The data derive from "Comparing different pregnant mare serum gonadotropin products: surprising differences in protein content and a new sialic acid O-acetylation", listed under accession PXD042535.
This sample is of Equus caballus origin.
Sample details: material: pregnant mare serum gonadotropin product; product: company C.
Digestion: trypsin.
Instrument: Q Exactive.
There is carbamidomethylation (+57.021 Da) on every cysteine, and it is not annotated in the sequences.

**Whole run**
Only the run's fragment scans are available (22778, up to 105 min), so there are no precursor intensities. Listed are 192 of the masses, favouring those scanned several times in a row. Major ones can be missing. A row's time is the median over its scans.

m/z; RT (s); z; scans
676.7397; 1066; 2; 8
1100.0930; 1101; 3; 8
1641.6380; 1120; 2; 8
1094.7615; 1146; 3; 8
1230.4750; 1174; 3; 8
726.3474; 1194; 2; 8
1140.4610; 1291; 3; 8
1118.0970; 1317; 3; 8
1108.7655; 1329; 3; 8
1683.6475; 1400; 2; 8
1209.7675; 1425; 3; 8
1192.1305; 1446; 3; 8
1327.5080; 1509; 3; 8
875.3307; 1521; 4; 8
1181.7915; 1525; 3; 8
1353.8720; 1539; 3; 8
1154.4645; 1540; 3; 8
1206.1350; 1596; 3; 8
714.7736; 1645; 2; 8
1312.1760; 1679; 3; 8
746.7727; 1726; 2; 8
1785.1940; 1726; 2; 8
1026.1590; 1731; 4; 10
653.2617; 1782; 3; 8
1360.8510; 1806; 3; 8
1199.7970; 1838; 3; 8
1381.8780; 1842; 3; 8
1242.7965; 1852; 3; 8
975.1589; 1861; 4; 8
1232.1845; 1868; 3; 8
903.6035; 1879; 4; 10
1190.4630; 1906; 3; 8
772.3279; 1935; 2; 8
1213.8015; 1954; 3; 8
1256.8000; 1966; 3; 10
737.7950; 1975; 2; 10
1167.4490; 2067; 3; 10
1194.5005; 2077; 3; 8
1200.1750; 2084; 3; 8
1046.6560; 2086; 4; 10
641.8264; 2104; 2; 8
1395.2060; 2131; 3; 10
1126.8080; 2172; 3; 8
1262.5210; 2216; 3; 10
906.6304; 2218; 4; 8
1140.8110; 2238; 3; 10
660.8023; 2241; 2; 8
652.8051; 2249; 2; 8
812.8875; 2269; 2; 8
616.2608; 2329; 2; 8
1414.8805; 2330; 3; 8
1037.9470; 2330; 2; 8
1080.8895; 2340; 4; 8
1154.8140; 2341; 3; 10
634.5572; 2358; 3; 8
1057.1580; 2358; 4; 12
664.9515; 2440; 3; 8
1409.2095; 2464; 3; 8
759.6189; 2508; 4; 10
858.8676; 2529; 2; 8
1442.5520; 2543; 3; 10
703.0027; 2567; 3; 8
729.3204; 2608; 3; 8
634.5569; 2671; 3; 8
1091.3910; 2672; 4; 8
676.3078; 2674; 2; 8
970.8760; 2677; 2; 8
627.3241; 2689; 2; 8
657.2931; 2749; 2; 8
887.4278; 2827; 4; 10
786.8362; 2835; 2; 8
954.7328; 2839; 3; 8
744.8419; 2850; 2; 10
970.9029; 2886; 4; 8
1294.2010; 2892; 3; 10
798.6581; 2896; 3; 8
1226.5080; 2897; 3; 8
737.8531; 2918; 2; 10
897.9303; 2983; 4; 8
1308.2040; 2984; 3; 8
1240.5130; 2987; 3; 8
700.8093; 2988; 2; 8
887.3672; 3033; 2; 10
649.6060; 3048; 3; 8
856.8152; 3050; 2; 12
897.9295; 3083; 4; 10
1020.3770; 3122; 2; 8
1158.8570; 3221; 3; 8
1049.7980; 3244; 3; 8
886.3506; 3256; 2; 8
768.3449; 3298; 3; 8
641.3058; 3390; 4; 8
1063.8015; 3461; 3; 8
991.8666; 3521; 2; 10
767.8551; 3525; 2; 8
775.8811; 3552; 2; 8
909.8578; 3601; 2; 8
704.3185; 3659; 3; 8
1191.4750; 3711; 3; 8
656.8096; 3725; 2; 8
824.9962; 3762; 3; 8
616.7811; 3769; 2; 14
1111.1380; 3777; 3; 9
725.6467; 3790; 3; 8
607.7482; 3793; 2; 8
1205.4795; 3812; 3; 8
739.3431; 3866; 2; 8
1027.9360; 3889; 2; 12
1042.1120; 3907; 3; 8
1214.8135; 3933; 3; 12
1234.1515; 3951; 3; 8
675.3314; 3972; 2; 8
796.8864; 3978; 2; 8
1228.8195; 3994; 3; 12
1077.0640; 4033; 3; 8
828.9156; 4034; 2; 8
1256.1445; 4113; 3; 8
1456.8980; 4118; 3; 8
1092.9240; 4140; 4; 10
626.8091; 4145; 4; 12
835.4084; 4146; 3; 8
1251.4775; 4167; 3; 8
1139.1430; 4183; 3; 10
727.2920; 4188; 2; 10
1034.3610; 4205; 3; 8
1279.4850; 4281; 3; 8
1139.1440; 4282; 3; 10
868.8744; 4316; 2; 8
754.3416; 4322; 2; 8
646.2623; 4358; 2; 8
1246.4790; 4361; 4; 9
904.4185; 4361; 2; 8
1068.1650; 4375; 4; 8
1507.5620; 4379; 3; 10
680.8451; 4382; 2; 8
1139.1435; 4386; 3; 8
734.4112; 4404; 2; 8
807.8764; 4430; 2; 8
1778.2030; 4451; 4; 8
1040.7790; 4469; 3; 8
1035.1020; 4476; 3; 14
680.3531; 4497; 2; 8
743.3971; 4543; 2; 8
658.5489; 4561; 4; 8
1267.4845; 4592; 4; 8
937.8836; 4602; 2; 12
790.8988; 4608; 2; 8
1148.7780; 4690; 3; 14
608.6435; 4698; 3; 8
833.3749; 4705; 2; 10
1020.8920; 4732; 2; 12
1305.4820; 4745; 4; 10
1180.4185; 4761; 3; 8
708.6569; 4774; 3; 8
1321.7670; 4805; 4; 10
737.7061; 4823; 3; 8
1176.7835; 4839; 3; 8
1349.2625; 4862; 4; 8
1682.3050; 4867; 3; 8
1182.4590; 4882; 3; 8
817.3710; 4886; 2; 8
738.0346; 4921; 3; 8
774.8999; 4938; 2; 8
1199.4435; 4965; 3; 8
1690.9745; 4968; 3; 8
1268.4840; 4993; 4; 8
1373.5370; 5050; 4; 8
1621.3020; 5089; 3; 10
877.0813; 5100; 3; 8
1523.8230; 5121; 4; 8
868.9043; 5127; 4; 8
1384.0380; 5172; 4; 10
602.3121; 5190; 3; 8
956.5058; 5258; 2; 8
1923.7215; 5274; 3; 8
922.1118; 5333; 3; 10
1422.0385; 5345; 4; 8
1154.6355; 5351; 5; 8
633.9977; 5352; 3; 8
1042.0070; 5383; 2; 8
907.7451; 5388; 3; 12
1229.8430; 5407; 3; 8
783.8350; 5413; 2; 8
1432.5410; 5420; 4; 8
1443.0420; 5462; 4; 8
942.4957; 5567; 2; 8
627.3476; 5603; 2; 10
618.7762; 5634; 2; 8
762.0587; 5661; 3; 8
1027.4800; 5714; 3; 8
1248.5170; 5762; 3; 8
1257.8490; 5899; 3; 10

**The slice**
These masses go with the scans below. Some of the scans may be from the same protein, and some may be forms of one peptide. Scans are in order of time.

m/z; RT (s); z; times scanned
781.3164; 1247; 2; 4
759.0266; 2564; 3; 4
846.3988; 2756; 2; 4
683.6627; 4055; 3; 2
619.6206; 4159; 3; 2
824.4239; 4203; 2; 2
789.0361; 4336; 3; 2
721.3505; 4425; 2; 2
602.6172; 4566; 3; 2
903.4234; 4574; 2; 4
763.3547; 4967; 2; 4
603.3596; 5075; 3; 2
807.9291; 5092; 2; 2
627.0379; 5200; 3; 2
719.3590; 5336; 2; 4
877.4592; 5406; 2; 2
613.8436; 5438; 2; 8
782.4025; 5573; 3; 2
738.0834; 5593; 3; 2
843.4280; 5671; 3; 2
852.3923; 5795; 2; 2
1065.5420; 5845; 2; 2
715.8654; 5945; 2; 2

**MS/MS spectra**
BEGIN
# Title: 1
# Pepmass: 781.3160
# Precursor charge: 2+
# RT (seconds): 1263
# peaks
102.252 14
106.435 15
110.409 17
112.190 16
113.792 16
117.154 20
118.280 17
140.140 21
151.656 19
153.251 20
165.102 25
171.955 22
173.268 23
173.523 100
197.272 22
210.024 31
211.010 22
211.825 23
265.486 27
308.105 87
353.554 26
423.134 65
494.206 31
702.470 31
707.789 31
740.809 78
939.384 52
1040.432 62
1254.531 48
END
Ranking:
1. FCDVTSSTCDNQK - very likely
Fragment assignments:
b_2: 308.11
b_3: 423.13
y_12 2+: 707.79
y_8: 939.38
y_9: 1040.43
y_11: 1254.53

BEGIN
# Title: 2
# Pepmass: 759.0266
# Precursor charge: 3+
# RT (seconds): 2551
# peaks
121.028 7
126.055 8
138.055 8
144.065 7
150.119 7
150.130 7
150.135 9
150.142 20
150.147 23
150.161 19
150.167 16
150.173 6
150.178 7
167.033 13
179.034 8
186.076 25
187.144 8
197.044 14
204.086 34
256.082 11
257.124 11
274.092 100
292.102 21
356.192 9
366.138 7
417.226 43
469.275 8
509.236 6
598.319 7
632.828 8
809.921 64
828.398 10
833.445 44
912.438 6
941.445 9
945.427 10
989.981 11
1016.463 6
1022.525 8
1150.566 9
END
Ranking: unidentified

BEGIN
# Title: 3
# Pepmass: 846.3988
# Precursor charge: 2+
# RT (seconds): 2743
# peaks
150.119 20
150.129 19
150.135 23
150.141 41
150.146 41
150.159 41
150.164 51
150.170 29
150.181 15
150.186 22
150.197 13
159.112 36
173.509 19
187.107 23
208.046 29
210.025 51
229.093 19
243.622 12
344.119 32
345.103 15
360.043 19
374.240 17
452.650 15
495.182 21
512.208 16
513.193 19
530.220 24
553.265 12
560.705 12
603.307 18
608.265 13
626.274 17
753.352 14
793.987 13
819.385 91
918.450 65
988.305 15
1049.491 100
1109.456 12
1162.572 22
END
Ranking:
1. SVNNDIMVTDNDGAVK - very likely
Fragment assignments:
a_2: 159.11
b_2: 187.11
internal-NN: 229.09
internal-NND: 344.12
internal-DND: 345.10
y_4: 374.24
b_5-H2O: 512.21
b_5-NH3: 513.19
b_5: 530.22
y_6: 603.31
b_6-NH3: 626.27
y_14 2+: 753.35
y_8: 819.39
y_9: 918.45
y_10: 1049.49
y_11: 1162.57

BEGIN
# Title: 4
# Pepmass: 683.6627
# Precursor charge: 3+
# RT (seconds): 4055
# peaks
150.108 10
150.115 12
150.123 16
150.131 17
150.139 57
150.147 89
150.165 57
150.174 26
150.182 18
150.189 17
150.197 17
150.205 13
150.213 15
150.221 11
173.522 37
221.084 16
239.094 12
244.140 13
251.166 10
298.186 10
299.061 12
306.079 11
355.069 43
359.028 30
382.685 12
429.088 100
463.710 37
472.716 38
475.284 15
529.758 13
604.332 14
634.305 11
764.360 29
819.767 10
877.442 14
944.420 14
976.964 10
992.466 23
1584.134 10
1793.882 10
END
Ranking:
1. SRPGEVCSALDLCESLQK - very likely
Fragment assignments:
b_2: 244.14
y_6 2+: 382.69
b_9-H2O 2+: 463.71
b_9 2+: 472.72
y_4: 475.28
y_5: 604.33
b_12-H2O 2+: 634.31
y_6: 764.36
y_7: 877.44
b_9: 944.42
y_8: 992.47

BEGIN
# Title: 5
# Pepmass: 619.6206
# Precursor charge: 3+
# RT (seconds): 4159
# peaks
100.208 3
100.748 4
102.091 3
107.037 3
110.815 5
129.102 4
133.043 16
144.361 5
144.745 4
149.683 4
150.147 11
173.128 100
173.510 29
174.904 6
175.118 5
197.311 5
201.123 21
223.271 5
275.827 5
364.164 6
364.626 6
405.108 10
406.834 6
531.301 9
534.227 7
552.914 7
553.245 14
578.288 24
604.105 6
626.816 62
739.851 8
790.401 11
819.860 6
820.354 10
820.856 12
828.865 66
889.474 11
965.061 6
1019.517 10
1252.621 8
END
Ranking:
1. SICEDPHEVCVAVWR - near certain
Fragment assignments:
Imm-C(cam): 133.04
a_2: 173.13
y_1: 175.12
b_2: 201.12
internal-PHE: 364.16
internal-CED: 405.11
y_4: 531.30
b_9 2+: 534.23
y_13 3+: 552.91
y_9 2+: 578.29
y_10 2+: 626.82
y_12-H2O 2+: 739.85
y_6: 790.40
y_13-H2O 2+: 819.86
y_13-NH3 2+: 820.35
y_13-NH3 2+ isotope: 820.86
y_13 2+: 828.87
y_7: 889.47
y_10: 1252.62

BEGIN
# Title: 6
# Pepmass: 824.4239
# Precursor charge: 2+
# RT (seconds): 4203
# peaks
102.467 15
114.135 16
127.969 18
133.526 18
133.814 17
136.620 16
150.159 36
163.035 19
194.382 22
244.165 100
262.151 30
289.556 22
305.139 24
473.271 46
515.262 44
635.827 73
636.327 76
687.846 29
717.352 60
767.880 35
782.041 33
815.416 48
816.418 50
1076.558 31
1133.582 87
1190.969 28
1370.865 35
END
Ranking:
1. LTYHGFVLEDAASPK - near certain
Fragment assignments:
y_2: 244.17
y_5: 473.27
b_4: 515.26
y_12 2+: 635.83
y_12 2+ isotope: 636.33
y_14 2+: 767.88
prec-H2O 2+: 815.42
y_10: 1076.56
y_11: 1133.58

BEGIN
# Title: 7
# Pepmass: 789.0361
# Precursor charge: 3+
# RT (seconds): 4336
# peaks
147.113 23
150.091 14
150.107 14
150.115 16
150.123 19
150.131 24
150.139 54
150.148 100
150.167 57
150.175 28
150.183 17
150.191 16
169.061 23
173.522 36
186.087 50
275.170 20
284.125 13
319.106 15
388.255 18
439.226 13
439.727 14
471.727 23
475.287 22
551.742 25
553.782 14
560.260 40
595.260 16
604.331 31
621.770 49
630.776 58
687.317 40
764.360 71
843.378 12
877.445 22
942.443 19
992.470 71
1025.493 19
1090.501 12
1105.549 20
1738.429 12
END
Relative to scan 4, the neutral mass is about 316.12 Da heavier. Shared peaks include that scan's y_4, y_5, y_6, y_7 and y_8. Moved by the same mass, divided by the ion's charge: that scan's b_2 to 560.26 (b_5 here), b_9 2+ to 630.78 (b_12 2+ here).
Ranking:
1. GQMSRPGEVCSALDLCESLQK - near certain
Fragment assignments:
y_1: 147.11
b_2-NH3: 169.06
b_2: 186.09
y_2: 275.17
internal-PGE: 284.13
internal-CSA: 319.11
y_3: 388.26
y_7 2+: 439.23
y_7 2+ isotope: 439.73
b_9 2+: 471.73
y_4: 475.29
b_10 2+: 551.74
b_5: 560.26
b_11 2+: 595.26
y_5: 604.33
b_12-H2O 2+: 621.77
b_12 2+: 630.78
b_13 2+: 687.32
y_6: 764.36
b_8: 843.38
y_7: 877.45
b_9: 942.44
y_8: 992.47
y_19 2+: 1090.50
y_9: 1105.55

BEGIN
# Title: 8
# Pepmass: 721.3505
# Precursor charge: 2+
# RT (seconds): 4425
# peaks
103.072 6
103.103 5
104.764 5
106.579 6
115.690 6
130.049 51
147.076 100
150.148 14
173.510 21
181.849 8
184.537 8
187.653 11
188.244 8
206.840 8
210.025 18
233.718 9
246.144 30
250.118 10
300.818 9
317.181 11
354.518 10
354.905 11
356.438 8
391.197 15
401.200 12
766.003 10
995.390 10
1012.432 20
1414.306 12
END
Ranking:
1. NYINQYSEIAVQ - very likely
Fragment assignments:
y_1-NH3: 130.05
y_1: 147.08
y_2: 246.14
a_2: 250.12
y_3: 317.18
b_3: 391.20
internal-SEIA: 401.20
b_8: 1012.43

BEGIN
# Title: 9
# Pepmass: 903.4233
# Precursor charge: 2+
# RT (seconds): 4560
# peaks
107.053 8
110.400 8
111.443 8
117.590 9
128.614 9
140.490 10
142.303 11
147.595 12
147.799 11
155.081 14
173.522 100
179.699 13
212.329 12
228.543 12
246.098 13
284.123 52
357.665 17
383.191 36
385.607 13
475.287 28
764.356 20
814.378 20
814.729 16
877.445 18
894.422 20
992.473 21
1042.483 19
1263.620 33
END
Compared with scan 4, this peptide measures about 243.13 Da lighter. Shared peaks include that scan's y_4, y_6, y_7 and y_8.
Ranking:
1. PGEVCSALDLCESLQK - near certain
Fragment assignments:
b_2: 155.08
b_3: 284.12
b_4: 383.19
y_4: 475.29
y_6: 764.36
b_8: 814.38
y_7: 877.45
prec-H2O 2+: 894.42
y_8: 992.47
b_10: 1042.48
y_11: 1263.62

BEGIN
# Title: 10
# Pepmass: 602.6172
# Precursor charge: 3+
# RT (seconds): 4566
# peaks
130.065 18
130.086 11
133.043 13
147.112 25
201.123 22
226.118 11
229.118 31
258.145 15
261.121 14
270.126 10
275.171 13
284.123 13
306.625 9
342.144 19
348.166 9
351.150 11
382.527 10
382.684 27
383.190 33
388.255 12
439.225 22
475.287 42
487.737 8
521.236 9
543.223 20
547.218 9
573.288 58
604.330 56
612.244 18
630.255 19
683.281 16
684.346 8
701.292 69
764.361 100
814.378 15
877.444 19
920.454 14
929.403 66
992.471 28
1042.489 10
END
The same neutral mass as scan 9, in a different charge state and at about the same time. The peaks in common include that scan's b_3, b_4, b_8, b_10, y_4, y_6, y_7 and y_8.
Ranking:
1. PGEVCSALDLCESLQK - near certain
Fragment assignments:
y_1-NH3: 130.09
Imm-C(cam): 133.04
y_1: 147.11
internal-SL: 201.12
internal-EV: 229.12
y_2-NH3: 258.15
y_2: 275.17
b_3: 284.12
y_6 2+: 382.68
b_4: 383.19
y_3: 388.26
y_7 2+: 439.23
y_4: 475.29
y_8-H2O 2+: 487.74
b_5: 543.22
y_5: 604.33
b_6-H2O: 612.24
b_6: 630.26
b_7-H2O: 683.28
b_7: 701.29
y_6: 764.36
b_8: 814.38
y_7: 877.44
b_9: 929.40
y_8: 992.47
b_10: 1042.49

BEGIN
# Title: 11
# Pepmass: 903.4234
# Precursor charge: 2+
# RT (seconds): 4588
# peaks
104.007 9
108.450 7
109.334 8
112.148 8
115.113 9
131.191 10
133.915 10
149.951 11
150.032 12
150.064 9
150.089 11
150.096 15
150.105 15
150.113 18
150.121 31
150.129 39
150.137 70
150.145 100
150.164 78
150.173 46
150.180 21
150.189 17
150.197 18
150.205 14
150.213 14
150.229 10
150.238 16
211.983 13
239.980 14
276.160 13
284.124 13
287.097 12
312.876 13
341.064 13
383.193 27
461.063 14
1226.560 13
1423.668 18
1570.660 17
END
Ranking:
1. PGEVCSALDLCESLQK - toss-up
Fragment assignments:
b_3: 284.12
b_4: 383.19
y_12: 1423.67

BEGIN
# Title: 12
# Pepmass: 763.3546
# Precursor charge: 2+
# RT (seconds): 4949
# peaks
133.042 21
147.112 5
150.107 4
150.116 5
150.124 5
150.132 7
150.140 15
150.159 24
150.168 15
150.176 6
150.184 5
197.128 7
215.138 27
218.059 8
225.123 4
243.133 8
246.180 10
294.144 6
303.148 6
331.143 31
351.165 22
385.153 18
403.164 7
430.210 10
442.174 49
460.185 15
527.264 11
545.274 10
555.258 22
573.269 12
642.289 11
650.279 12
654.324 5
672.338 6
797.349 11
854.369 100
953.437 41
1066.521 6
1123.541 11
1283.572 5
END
Ranking:
1. EICGLVGFCDEVK - near certain
Fragment assignments:
Imm-C(cam): 133.04
y_1: 147.11
a_2: 215.14
internal-CG: 218.06
b_2-H2O: 225.12
b_2: 243.13
y_2: 246.18
internal-ICG: 331.14
b_3-H2O: 385.15
b_3: 403.16
internal-CGLV: 430.21
b_4-H2O: 442.17
b_4: 460.19
a_5: 545.27
b_5-H2O: 555.26
b_5: 573.27
y_11 2+: 642.29
y_5: 650.28
b_6-H2O: 654.32
b_6: 672.34
y_6: 797.35
y_7: 854.37
y_8: 953.44
y_9: 1066.52
y_10: 1123.54
y_11: 1283.57

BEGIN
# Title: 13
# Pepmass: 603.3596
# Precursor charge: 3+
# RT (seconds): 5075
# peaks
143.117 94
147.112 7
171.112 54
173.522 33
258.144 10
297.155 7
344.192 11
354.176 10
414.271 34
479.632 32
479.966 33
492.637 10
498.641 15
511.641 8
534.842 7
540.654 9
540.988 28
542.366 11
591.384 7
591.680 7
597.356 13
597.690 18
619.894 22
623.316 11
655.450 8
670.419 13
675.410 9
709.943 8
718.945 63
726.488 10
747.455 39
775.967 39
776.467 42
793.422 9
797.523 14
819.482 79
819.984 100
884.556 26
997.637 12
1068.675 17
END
Ranking:
1. GLSGGPTGLAISAALKPAVK - near certain
Fragment assignments:
a_2: 143.12
y_1: 147.11
b_2: 171.11
b_3: 258.14
b_4-H2O: 297.16
b_5-H2O: 354.18
y_4: 414.27
y_11 2+: 534.84
y_5: 542.37
y_12 2+: 591.38
prec-H2O 3+: 597.36
prec-H2O 3+ isotope: 597.69
y_13 2+: 619.89
y_6: 655.45
y_14 2+: 670.42
y_15-H2O 2+: 709.94
y_15 2+: 718.95
y_7: 726.49
y_16 2+: 747.46
y_17 2+: 775.97
y_17 2+ isotope: 776.47
b_10-H2O: 793.42
y_8: 797.52
y_18 2+: 819.48
y_18 2+ isotope: 819.98
y_9: 884.56
y_10: 997.64
y_11: 1068.68

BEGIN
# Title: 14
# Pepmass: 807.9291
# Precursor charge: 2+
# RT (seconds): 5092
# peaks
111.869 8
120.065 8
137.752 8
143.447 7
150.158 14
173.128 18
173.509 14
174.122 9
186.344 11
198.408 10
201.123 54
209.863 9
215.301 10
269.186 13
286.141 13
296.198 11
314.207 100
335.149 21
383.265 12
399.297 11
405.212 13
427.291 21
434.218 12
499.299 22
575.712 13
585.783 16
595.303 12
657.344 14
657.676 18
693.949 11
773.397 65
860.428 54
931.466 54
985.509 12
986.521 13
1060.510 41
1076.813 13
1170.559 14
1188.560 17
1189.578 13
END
Ranking:
1. SLLLQEASPELVCR - near certain
Fragment assignments:
a_2: 173.13
b_2: 201.12
b_3-H2O: 296.20
b_3: 314.21
y_2: 335.15
a_4: 399.30
b_4: 427.29
y_3: 434.22
y_10-H2O 2+: 585.78
y_6: 773.40
y_7: 860.43
y_8: 931.47
y_9: 1060.51
y_10-H2O: 1170.56
y_10: 1188.56

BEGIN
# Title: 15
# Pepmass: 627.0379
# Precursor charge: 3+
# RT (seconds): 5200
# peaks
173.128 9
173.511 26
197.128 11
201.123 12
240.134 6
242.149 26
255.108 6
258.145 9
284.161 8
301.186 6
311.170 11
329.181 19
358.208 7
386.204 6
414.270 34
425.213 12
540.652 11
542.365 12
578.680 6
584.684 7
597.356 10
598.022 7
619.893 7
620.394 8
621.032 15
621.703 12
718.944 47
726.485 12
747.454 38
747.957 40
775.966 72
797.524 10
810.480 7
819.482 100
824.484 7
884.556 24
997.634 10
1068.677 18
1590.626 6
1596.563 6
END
Against scan 13, this peptide measures about 71.03 Da heavier. Recurring here: that scan's y_9, y_10, y_11, y_13 2+, y_15 2+, y_16 2+, y_17 2+ and y_18 2+. Shifted by that mass: scan 13's b_2 to 242.15 (b_3 here), b_3 to 329.18 (b_4 here).
Ranking:
1. AGLSGGPTGLAISAALKPAVK - near certain
Fragment assignments:
internal-LS-CO: 173.13
internal-LS: 201.12
internal-GLS-H2O: 240.13
b_3: 242.15
internal-GLS: 258.15
a_4: 301.19
b_4-H2O: 311.17
b_4: 329.18
a_5: 358.21
b_5: 386.20
y_4: 414.27
b_6-H2O: 425.21
y_5: 542.37
y_13 2+: 619.89
y_13 2+ isotope: 620.39
prec-H2O 3+: 621.03
y_15 2+: 718.94
y_7: 726.49
y_16 2+: 747.45
y_16 2+ isotope: 747.96
y_17 2+: 775.97
y_8: 797.52
y_18-H2O 2+: 810.48
y_18 2+: 819.48
y_9: 884.56
y_10: 997.63
y_11: 1068.68

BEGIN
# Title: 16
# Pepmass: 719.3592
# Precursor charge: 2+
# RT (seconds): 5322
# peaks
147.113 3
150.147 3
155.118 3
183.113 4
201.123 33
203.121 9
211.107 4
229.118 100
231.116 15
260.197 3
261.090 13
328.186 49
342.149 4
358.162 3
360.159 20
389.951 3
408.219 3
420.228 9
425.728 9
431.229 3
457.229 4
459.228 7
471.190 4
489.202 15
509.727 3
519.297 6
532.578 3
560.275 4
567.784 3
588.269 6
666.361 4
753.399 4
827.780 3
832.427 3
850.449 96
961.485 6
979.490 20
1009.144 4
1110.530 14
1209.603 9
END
Ranking:
1. VEVMEPSFVCLK - near certain
Fragment assignments:
y_1: 147.11
a_2: 201.12
internal-VM-CO: 203.12
b_2-H2O: 211.11
b_2: 229.12
internal-VM: 231.12
y_2: 260.20
internal-ME: 261.09
b_3: 328.19
internal-EVM-H2O: 342.15
internal-EVM: 360.16
y_3: 420.23
y_7 2+: 425.73
a_4: 431.23
b_4: 459.23
internal-EVME: 489.20
y_4: 519.30
a_5: 560.28
b_5: 588.27
y_5: 666.36
y_6: 753.40
y_7: 850.45
y_8-H2O: 961.49
y_8: 979.49
y_9: 1110.53
y_10: 1209.60

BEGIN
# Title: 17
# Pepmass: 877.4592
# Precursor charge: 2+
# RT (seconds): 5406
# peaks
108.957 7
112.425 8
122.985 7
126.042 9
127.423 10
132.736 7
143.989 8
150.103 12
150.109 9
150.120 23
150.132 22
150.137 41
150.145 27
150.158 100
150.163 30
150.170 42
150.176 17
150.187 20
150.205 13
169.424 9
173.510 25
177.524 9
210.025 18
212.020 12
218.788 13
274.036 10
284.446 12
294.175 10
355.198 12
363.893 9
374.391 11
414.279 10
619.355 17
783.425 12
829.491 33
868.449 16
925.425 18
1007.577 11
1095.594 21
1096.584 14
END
Ranking:
1. STVEELHEPIPSLFR - toss-up
Fragment assignments:
y_5: 619.36
y_13 2+: 783.43
y_7: 829.49
prec-H2O 2+: 868.45
b_8: 925.43
y_9: 1095.59

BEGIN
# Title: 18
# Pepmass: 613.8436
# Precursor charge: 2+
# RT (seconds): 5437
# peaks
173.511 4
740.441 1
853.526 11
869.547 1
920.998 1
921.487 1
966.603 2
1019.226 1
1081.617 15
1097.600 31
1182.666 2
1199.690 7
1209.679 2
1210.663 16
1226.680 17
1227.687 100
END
Ranking:
1. EMPLQTLIPGK - toss-up
Fragment assignments:
y_8: 869.55
y_9: 966.60
prec: 1226.68

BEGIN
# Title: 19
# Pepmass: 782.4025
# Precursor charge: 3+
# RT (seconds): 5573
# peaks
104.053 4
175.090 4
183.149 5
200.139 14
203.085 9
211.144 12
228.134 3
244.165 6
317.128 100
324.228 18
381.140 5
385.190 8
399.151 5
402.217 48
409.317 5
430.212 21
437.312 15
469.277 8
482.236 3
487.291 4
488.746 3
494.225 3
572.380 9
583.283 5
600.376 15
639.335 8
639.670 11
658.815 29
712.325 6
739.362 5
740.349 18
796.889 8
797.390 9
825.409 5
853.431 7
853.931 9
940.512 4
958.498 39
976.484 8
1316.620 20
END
Ranking:
1. MANIPLLLYPQDGPHSEPQPK - near certain
Fragment assignments:
Imm-M: 104.05
a_2: 175.09
internal-IP-CO: 183.15
internal-NI-CO: 200.14
b_2: 203.09
internal-IP: 211.14
internal-NI: 228.13
y_2: 244.17
b_3: 317.13
internal-IPL: 324.23
a_4: 402.22
b_4: 430.21
internal-IPLL: 437.31
y_4: 469.28
internal-LLYP: 487.29
y_9 2+: 488.75
internal-PLLLY: 600.38
y_12 2+: 658.82
y_13 2+: 740.35
y_14 2+: 796.89
y_14 2+ isotope: 797.39
y_15 2+: 853.43
y_15 2+ isotope: 853.93
y_17 2+: 958.50
y_9: 976.48
y_12: 1316.62

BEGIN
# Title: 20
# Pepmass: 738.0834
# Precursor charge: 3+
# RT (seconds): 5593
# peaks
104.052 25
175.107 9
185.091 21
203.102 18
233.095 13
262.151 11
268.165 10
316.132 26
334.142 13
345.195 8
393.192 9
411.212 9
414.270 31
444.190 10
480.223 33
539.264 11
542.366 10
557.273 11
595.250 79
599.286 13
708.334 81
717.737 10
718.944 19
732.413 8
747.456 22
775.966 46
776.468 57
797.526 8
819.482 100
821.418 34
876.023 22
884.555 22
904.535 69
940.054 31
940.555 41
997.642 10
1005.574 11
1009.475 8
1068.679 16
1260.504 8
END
Compared with scan 15, this peptide measures about 333.14 Da heavier. Shared peaks include that scan's y_8, y_9, y_10, y_11, y_15 2+, y_16 2+, y_17 2+ and y_18 2+.
Ranking:
1. TTMAGLSGGPTGLAISAALKPAVK - near certain
Fragment assignments:
Imm-M: 104.05
a_2: 175.11
b_2-H2O: 185.09
b_2: 203.10
internal-TM: 233.10
internal-PAV: 268.17
b_3-H2O: 316.13
b_3: 334.14
y_4: 414.27
b_5-H2O: 444.19
y_5: 542.37
b_6-H2O: 557.27
y_15 2+: 718.94
prec-NH3 3+: 732.41
y_16 2+: 747.46
y_17 2+: 775.97
y_17 2+ isotope: 776.47
y_8: 797.53
y_18 2+: 819.48
y_19 2+: 876.02
y_9: 884.56
y_20 2+: 904.54
y_21 2+: 940.05
y_21 2+ isotope: 940.56
y_10: 997.64
y_22 2+: 1005.57
y_11: 1068.68

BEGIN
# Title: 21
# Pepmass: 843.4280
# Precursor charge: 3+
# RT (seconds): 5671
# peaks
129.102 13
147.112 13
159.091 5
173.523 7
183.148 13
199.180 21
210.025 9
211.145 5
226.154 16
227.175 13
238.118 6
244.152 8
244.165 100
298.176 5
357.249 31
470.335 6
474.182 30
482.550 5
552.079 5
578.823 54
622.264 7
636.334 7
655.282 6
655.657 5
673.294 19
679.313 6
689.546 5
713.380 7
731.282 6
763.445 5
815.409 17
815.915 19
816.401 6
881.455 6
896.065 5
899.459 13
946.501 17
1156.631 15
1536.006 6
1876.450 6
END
Ranking:
1. LLPSASGSWPSSSDPLSCQTLLPK - very likely
Fragment assignments:
y_1-H2O: 129.10
y_1: 147.11
Imm-W: 159.09
internal-LP-CO: 183.15
a_2: 199.18
internal-LP: 211.15
y_2-H2O: 226.15
b_2: 227.18
y_2: 244.17
internal-LPS: 298.18
y_3: 357.25
y_4: 470.34
internal-PSSSD: 474.18
y_10 2+: 578.82
y_11 2+: 636.33
b_8: 713.38
y_15 2+: 815.41
y_15 2+ isotope: 815.92
b_9-H2O: 881.46
b_9: 899.46
y_8: 946.50
y_10: 1156.63

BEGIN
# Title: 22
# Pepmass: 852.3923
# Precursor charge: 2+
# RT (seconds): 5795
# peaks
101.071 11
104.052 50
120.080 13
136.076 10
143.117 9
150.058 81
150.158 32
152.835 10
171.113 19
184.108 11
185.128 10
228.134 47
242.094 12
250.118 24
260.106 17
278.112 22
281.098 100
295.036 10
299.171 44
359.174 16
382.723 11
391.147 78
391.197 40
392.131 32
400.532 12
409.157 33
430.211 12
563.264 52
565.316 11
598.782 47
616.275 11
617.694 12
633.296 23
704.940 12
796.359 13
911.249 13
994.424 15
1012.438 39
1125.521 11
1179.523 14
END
Against scan 8, the neutral mass is about 262.08 Da heavier. Shared peaks include scan 8's b_3 and b_8. Shifted by that mass: that scan's y_1 to 409.16 (y_3 here).
Ranking:
1. NYINQYSEIAVQMM - near certain
Fragment assignments:
Imm-Q: 101.07
Imm-M: 104.05
Imm-Y: 136.08
internal-AV-CO: 143.12
y_1: 150.06
internal-AV: 171.11
internal-IA: 185.13
internal-IN: 228.13
a_2: 250.12
b_2-H2O: 260.11
b_2: 278.11
y_2: 281.10
internal-AVQ: 299.17
internal-VQM: 359.17
y_3-H2O: 391.15
b_3: 391.20
y_3-NH3: 392.13
y_3: 409.16
internal-AVQM: 430.21
b_5-NH3: 616.28
b_5: 633.30
b_6: 796.36
b_8-H2O: 994.42
b_8: 1012.44
b_9: 1125.52
b_10-NH3: 1179.52

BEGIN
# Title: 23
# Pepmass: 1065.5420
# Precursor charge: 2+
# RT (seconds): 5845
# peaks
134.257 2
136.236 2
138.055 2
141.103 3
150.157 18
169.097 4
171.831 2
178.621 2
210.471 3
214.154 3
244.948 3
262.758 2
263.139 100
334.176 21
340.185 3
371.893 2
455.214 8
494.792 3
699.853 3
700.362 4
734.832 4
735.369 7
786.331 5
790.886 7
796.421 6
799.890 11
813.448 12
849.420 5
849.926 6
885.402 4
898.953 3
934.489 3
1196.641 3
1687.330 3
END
Ranking:
1. QLESNKIPELDMAEVVAPF - very likely
Fragment assignments:
internal-AP-CO: 141.10
internal-AP: 169.10
a_2: 214.15
y_2: 263.14
y_3: 334.18
internal-IPE: 340.19
internal-PELD: 455.21
b_12 2+: 699.85
b_6: 700.36
b_13 2+: 735.37
b_14-H2O 2+: 790.89
b_7-NH3: 796.42
b_14 2+: 799.89
b_7: 813.45
b_15 2+: 849.42
b_15 2+ isotope: 849.93
b_16 2+: 898.95
b_17 2+: 934.49

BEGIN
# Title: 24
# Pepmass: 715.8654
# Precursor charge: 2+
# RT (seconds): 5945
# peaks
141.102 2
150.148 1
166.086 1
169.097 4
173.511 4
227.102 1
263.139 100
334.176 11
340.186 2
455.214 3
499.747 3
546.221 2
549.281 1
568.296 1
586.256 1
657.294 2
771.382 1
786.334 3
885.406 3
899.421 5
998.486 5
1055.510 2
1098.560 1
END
Ranking:
1. IPELDMAEVVAPF - near certain
Fragment assignments:
internal-AP-CO: 141.10
y_1: 166.09
internal-AP: 169.10
internal-PE: 227.10
y_2: 263.14
y_3: 334.18
b_3: 340.19
internal-PELD: 455.21
b_5: 568.30
internal-PELDM: 586.26
internal-PELDMA: 657.29
b_8: 899.42
b_9: 998.49

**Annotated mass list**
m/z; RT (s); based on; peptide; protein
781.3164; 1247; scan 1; FCDVTSSTCDNQK; TGFBR2
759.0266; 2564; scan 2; not assigned; -
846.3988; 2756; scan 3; SVNNDIMVTDNDGAVK; TGFBR2
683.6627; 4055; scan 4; SRPGEVCSALDLCESLQK; PSAP
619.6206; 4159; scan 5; SICEDPHEVCVAVWR; TGFBR2
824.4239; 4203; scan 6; LTYHGFVLEDAASPK; TGFBR2
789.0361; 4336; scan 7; GQMSRPGEVCSALDLCESLQK; PSAP
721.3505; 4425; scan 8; NYINQYSEIAVQ; PSAP
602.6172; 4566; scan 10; PGEVCSALDLCESLQK; PSAP
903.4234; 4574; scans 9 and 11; PGEVCSALDLCESLQK; PSAP
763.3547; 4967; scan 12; EICGLVGFCDEVK; PSAP
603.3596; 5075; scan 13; GLSGGPTGLAISAALKPAVK; APOF
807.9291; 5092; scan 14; SLLLQEASPELVCR; PSAP
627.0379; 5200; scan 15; AGLSGGPTGLAISAALKPAVK; APOF
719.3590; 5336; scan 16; VEVMEPSFVCLK; PSAP
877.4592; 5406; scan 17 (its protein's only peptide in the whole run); STVEELHEPIPSLFR (uncertain); TWSG1, if the peptide is right (rests on one peptide)
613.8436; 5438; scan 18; EMPLQTLIPGK (uncertain); PSAP, if the peptide is right
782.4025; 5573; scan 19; MANIPLLLYPQDGPHSEPQPK; PSAP
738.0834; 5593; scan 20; TTMAGLSGGPTGLAISAALKPAVK; APOF
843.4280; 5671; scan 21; LLPSASGSWPSSSDPLSCQTLLPK; APOF
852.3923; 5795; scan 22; NYINQYSEIAVQMM; PSAP
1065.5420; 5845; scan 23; QLESNKIPELDMAEVVAPF; PSAP
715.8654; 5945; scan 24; IPELDMAEVVAPF; PSAP

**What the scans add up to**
- Scans 1, 3, 5 and 6: 4 peptides of Serine/threonine-protein kinase receptor (TGFBR2, A0A3Q2HKT1). These scans cover residues 31-46, 106-120, 173-185 and 195-209 of its 687 residues.
- Scans 4, 7, 8, 9, 10, 12, 14, 16, 19, 22, 23 and 24: 11 peptides of Prosaposin (PSAP, F6YQM5). These scans cover residues 123-143, 153-192, 243-256, 263-275, 369-382 and 466-477 of its 551 residues. Scans 11 and 18 may belong here too.
- Scans 13, 15, 20 and 21: 4 peptides of Timeless circadian regulator (APOF, F7B504). These scans cover residues 96-119 and 275-298 of its 374 residues.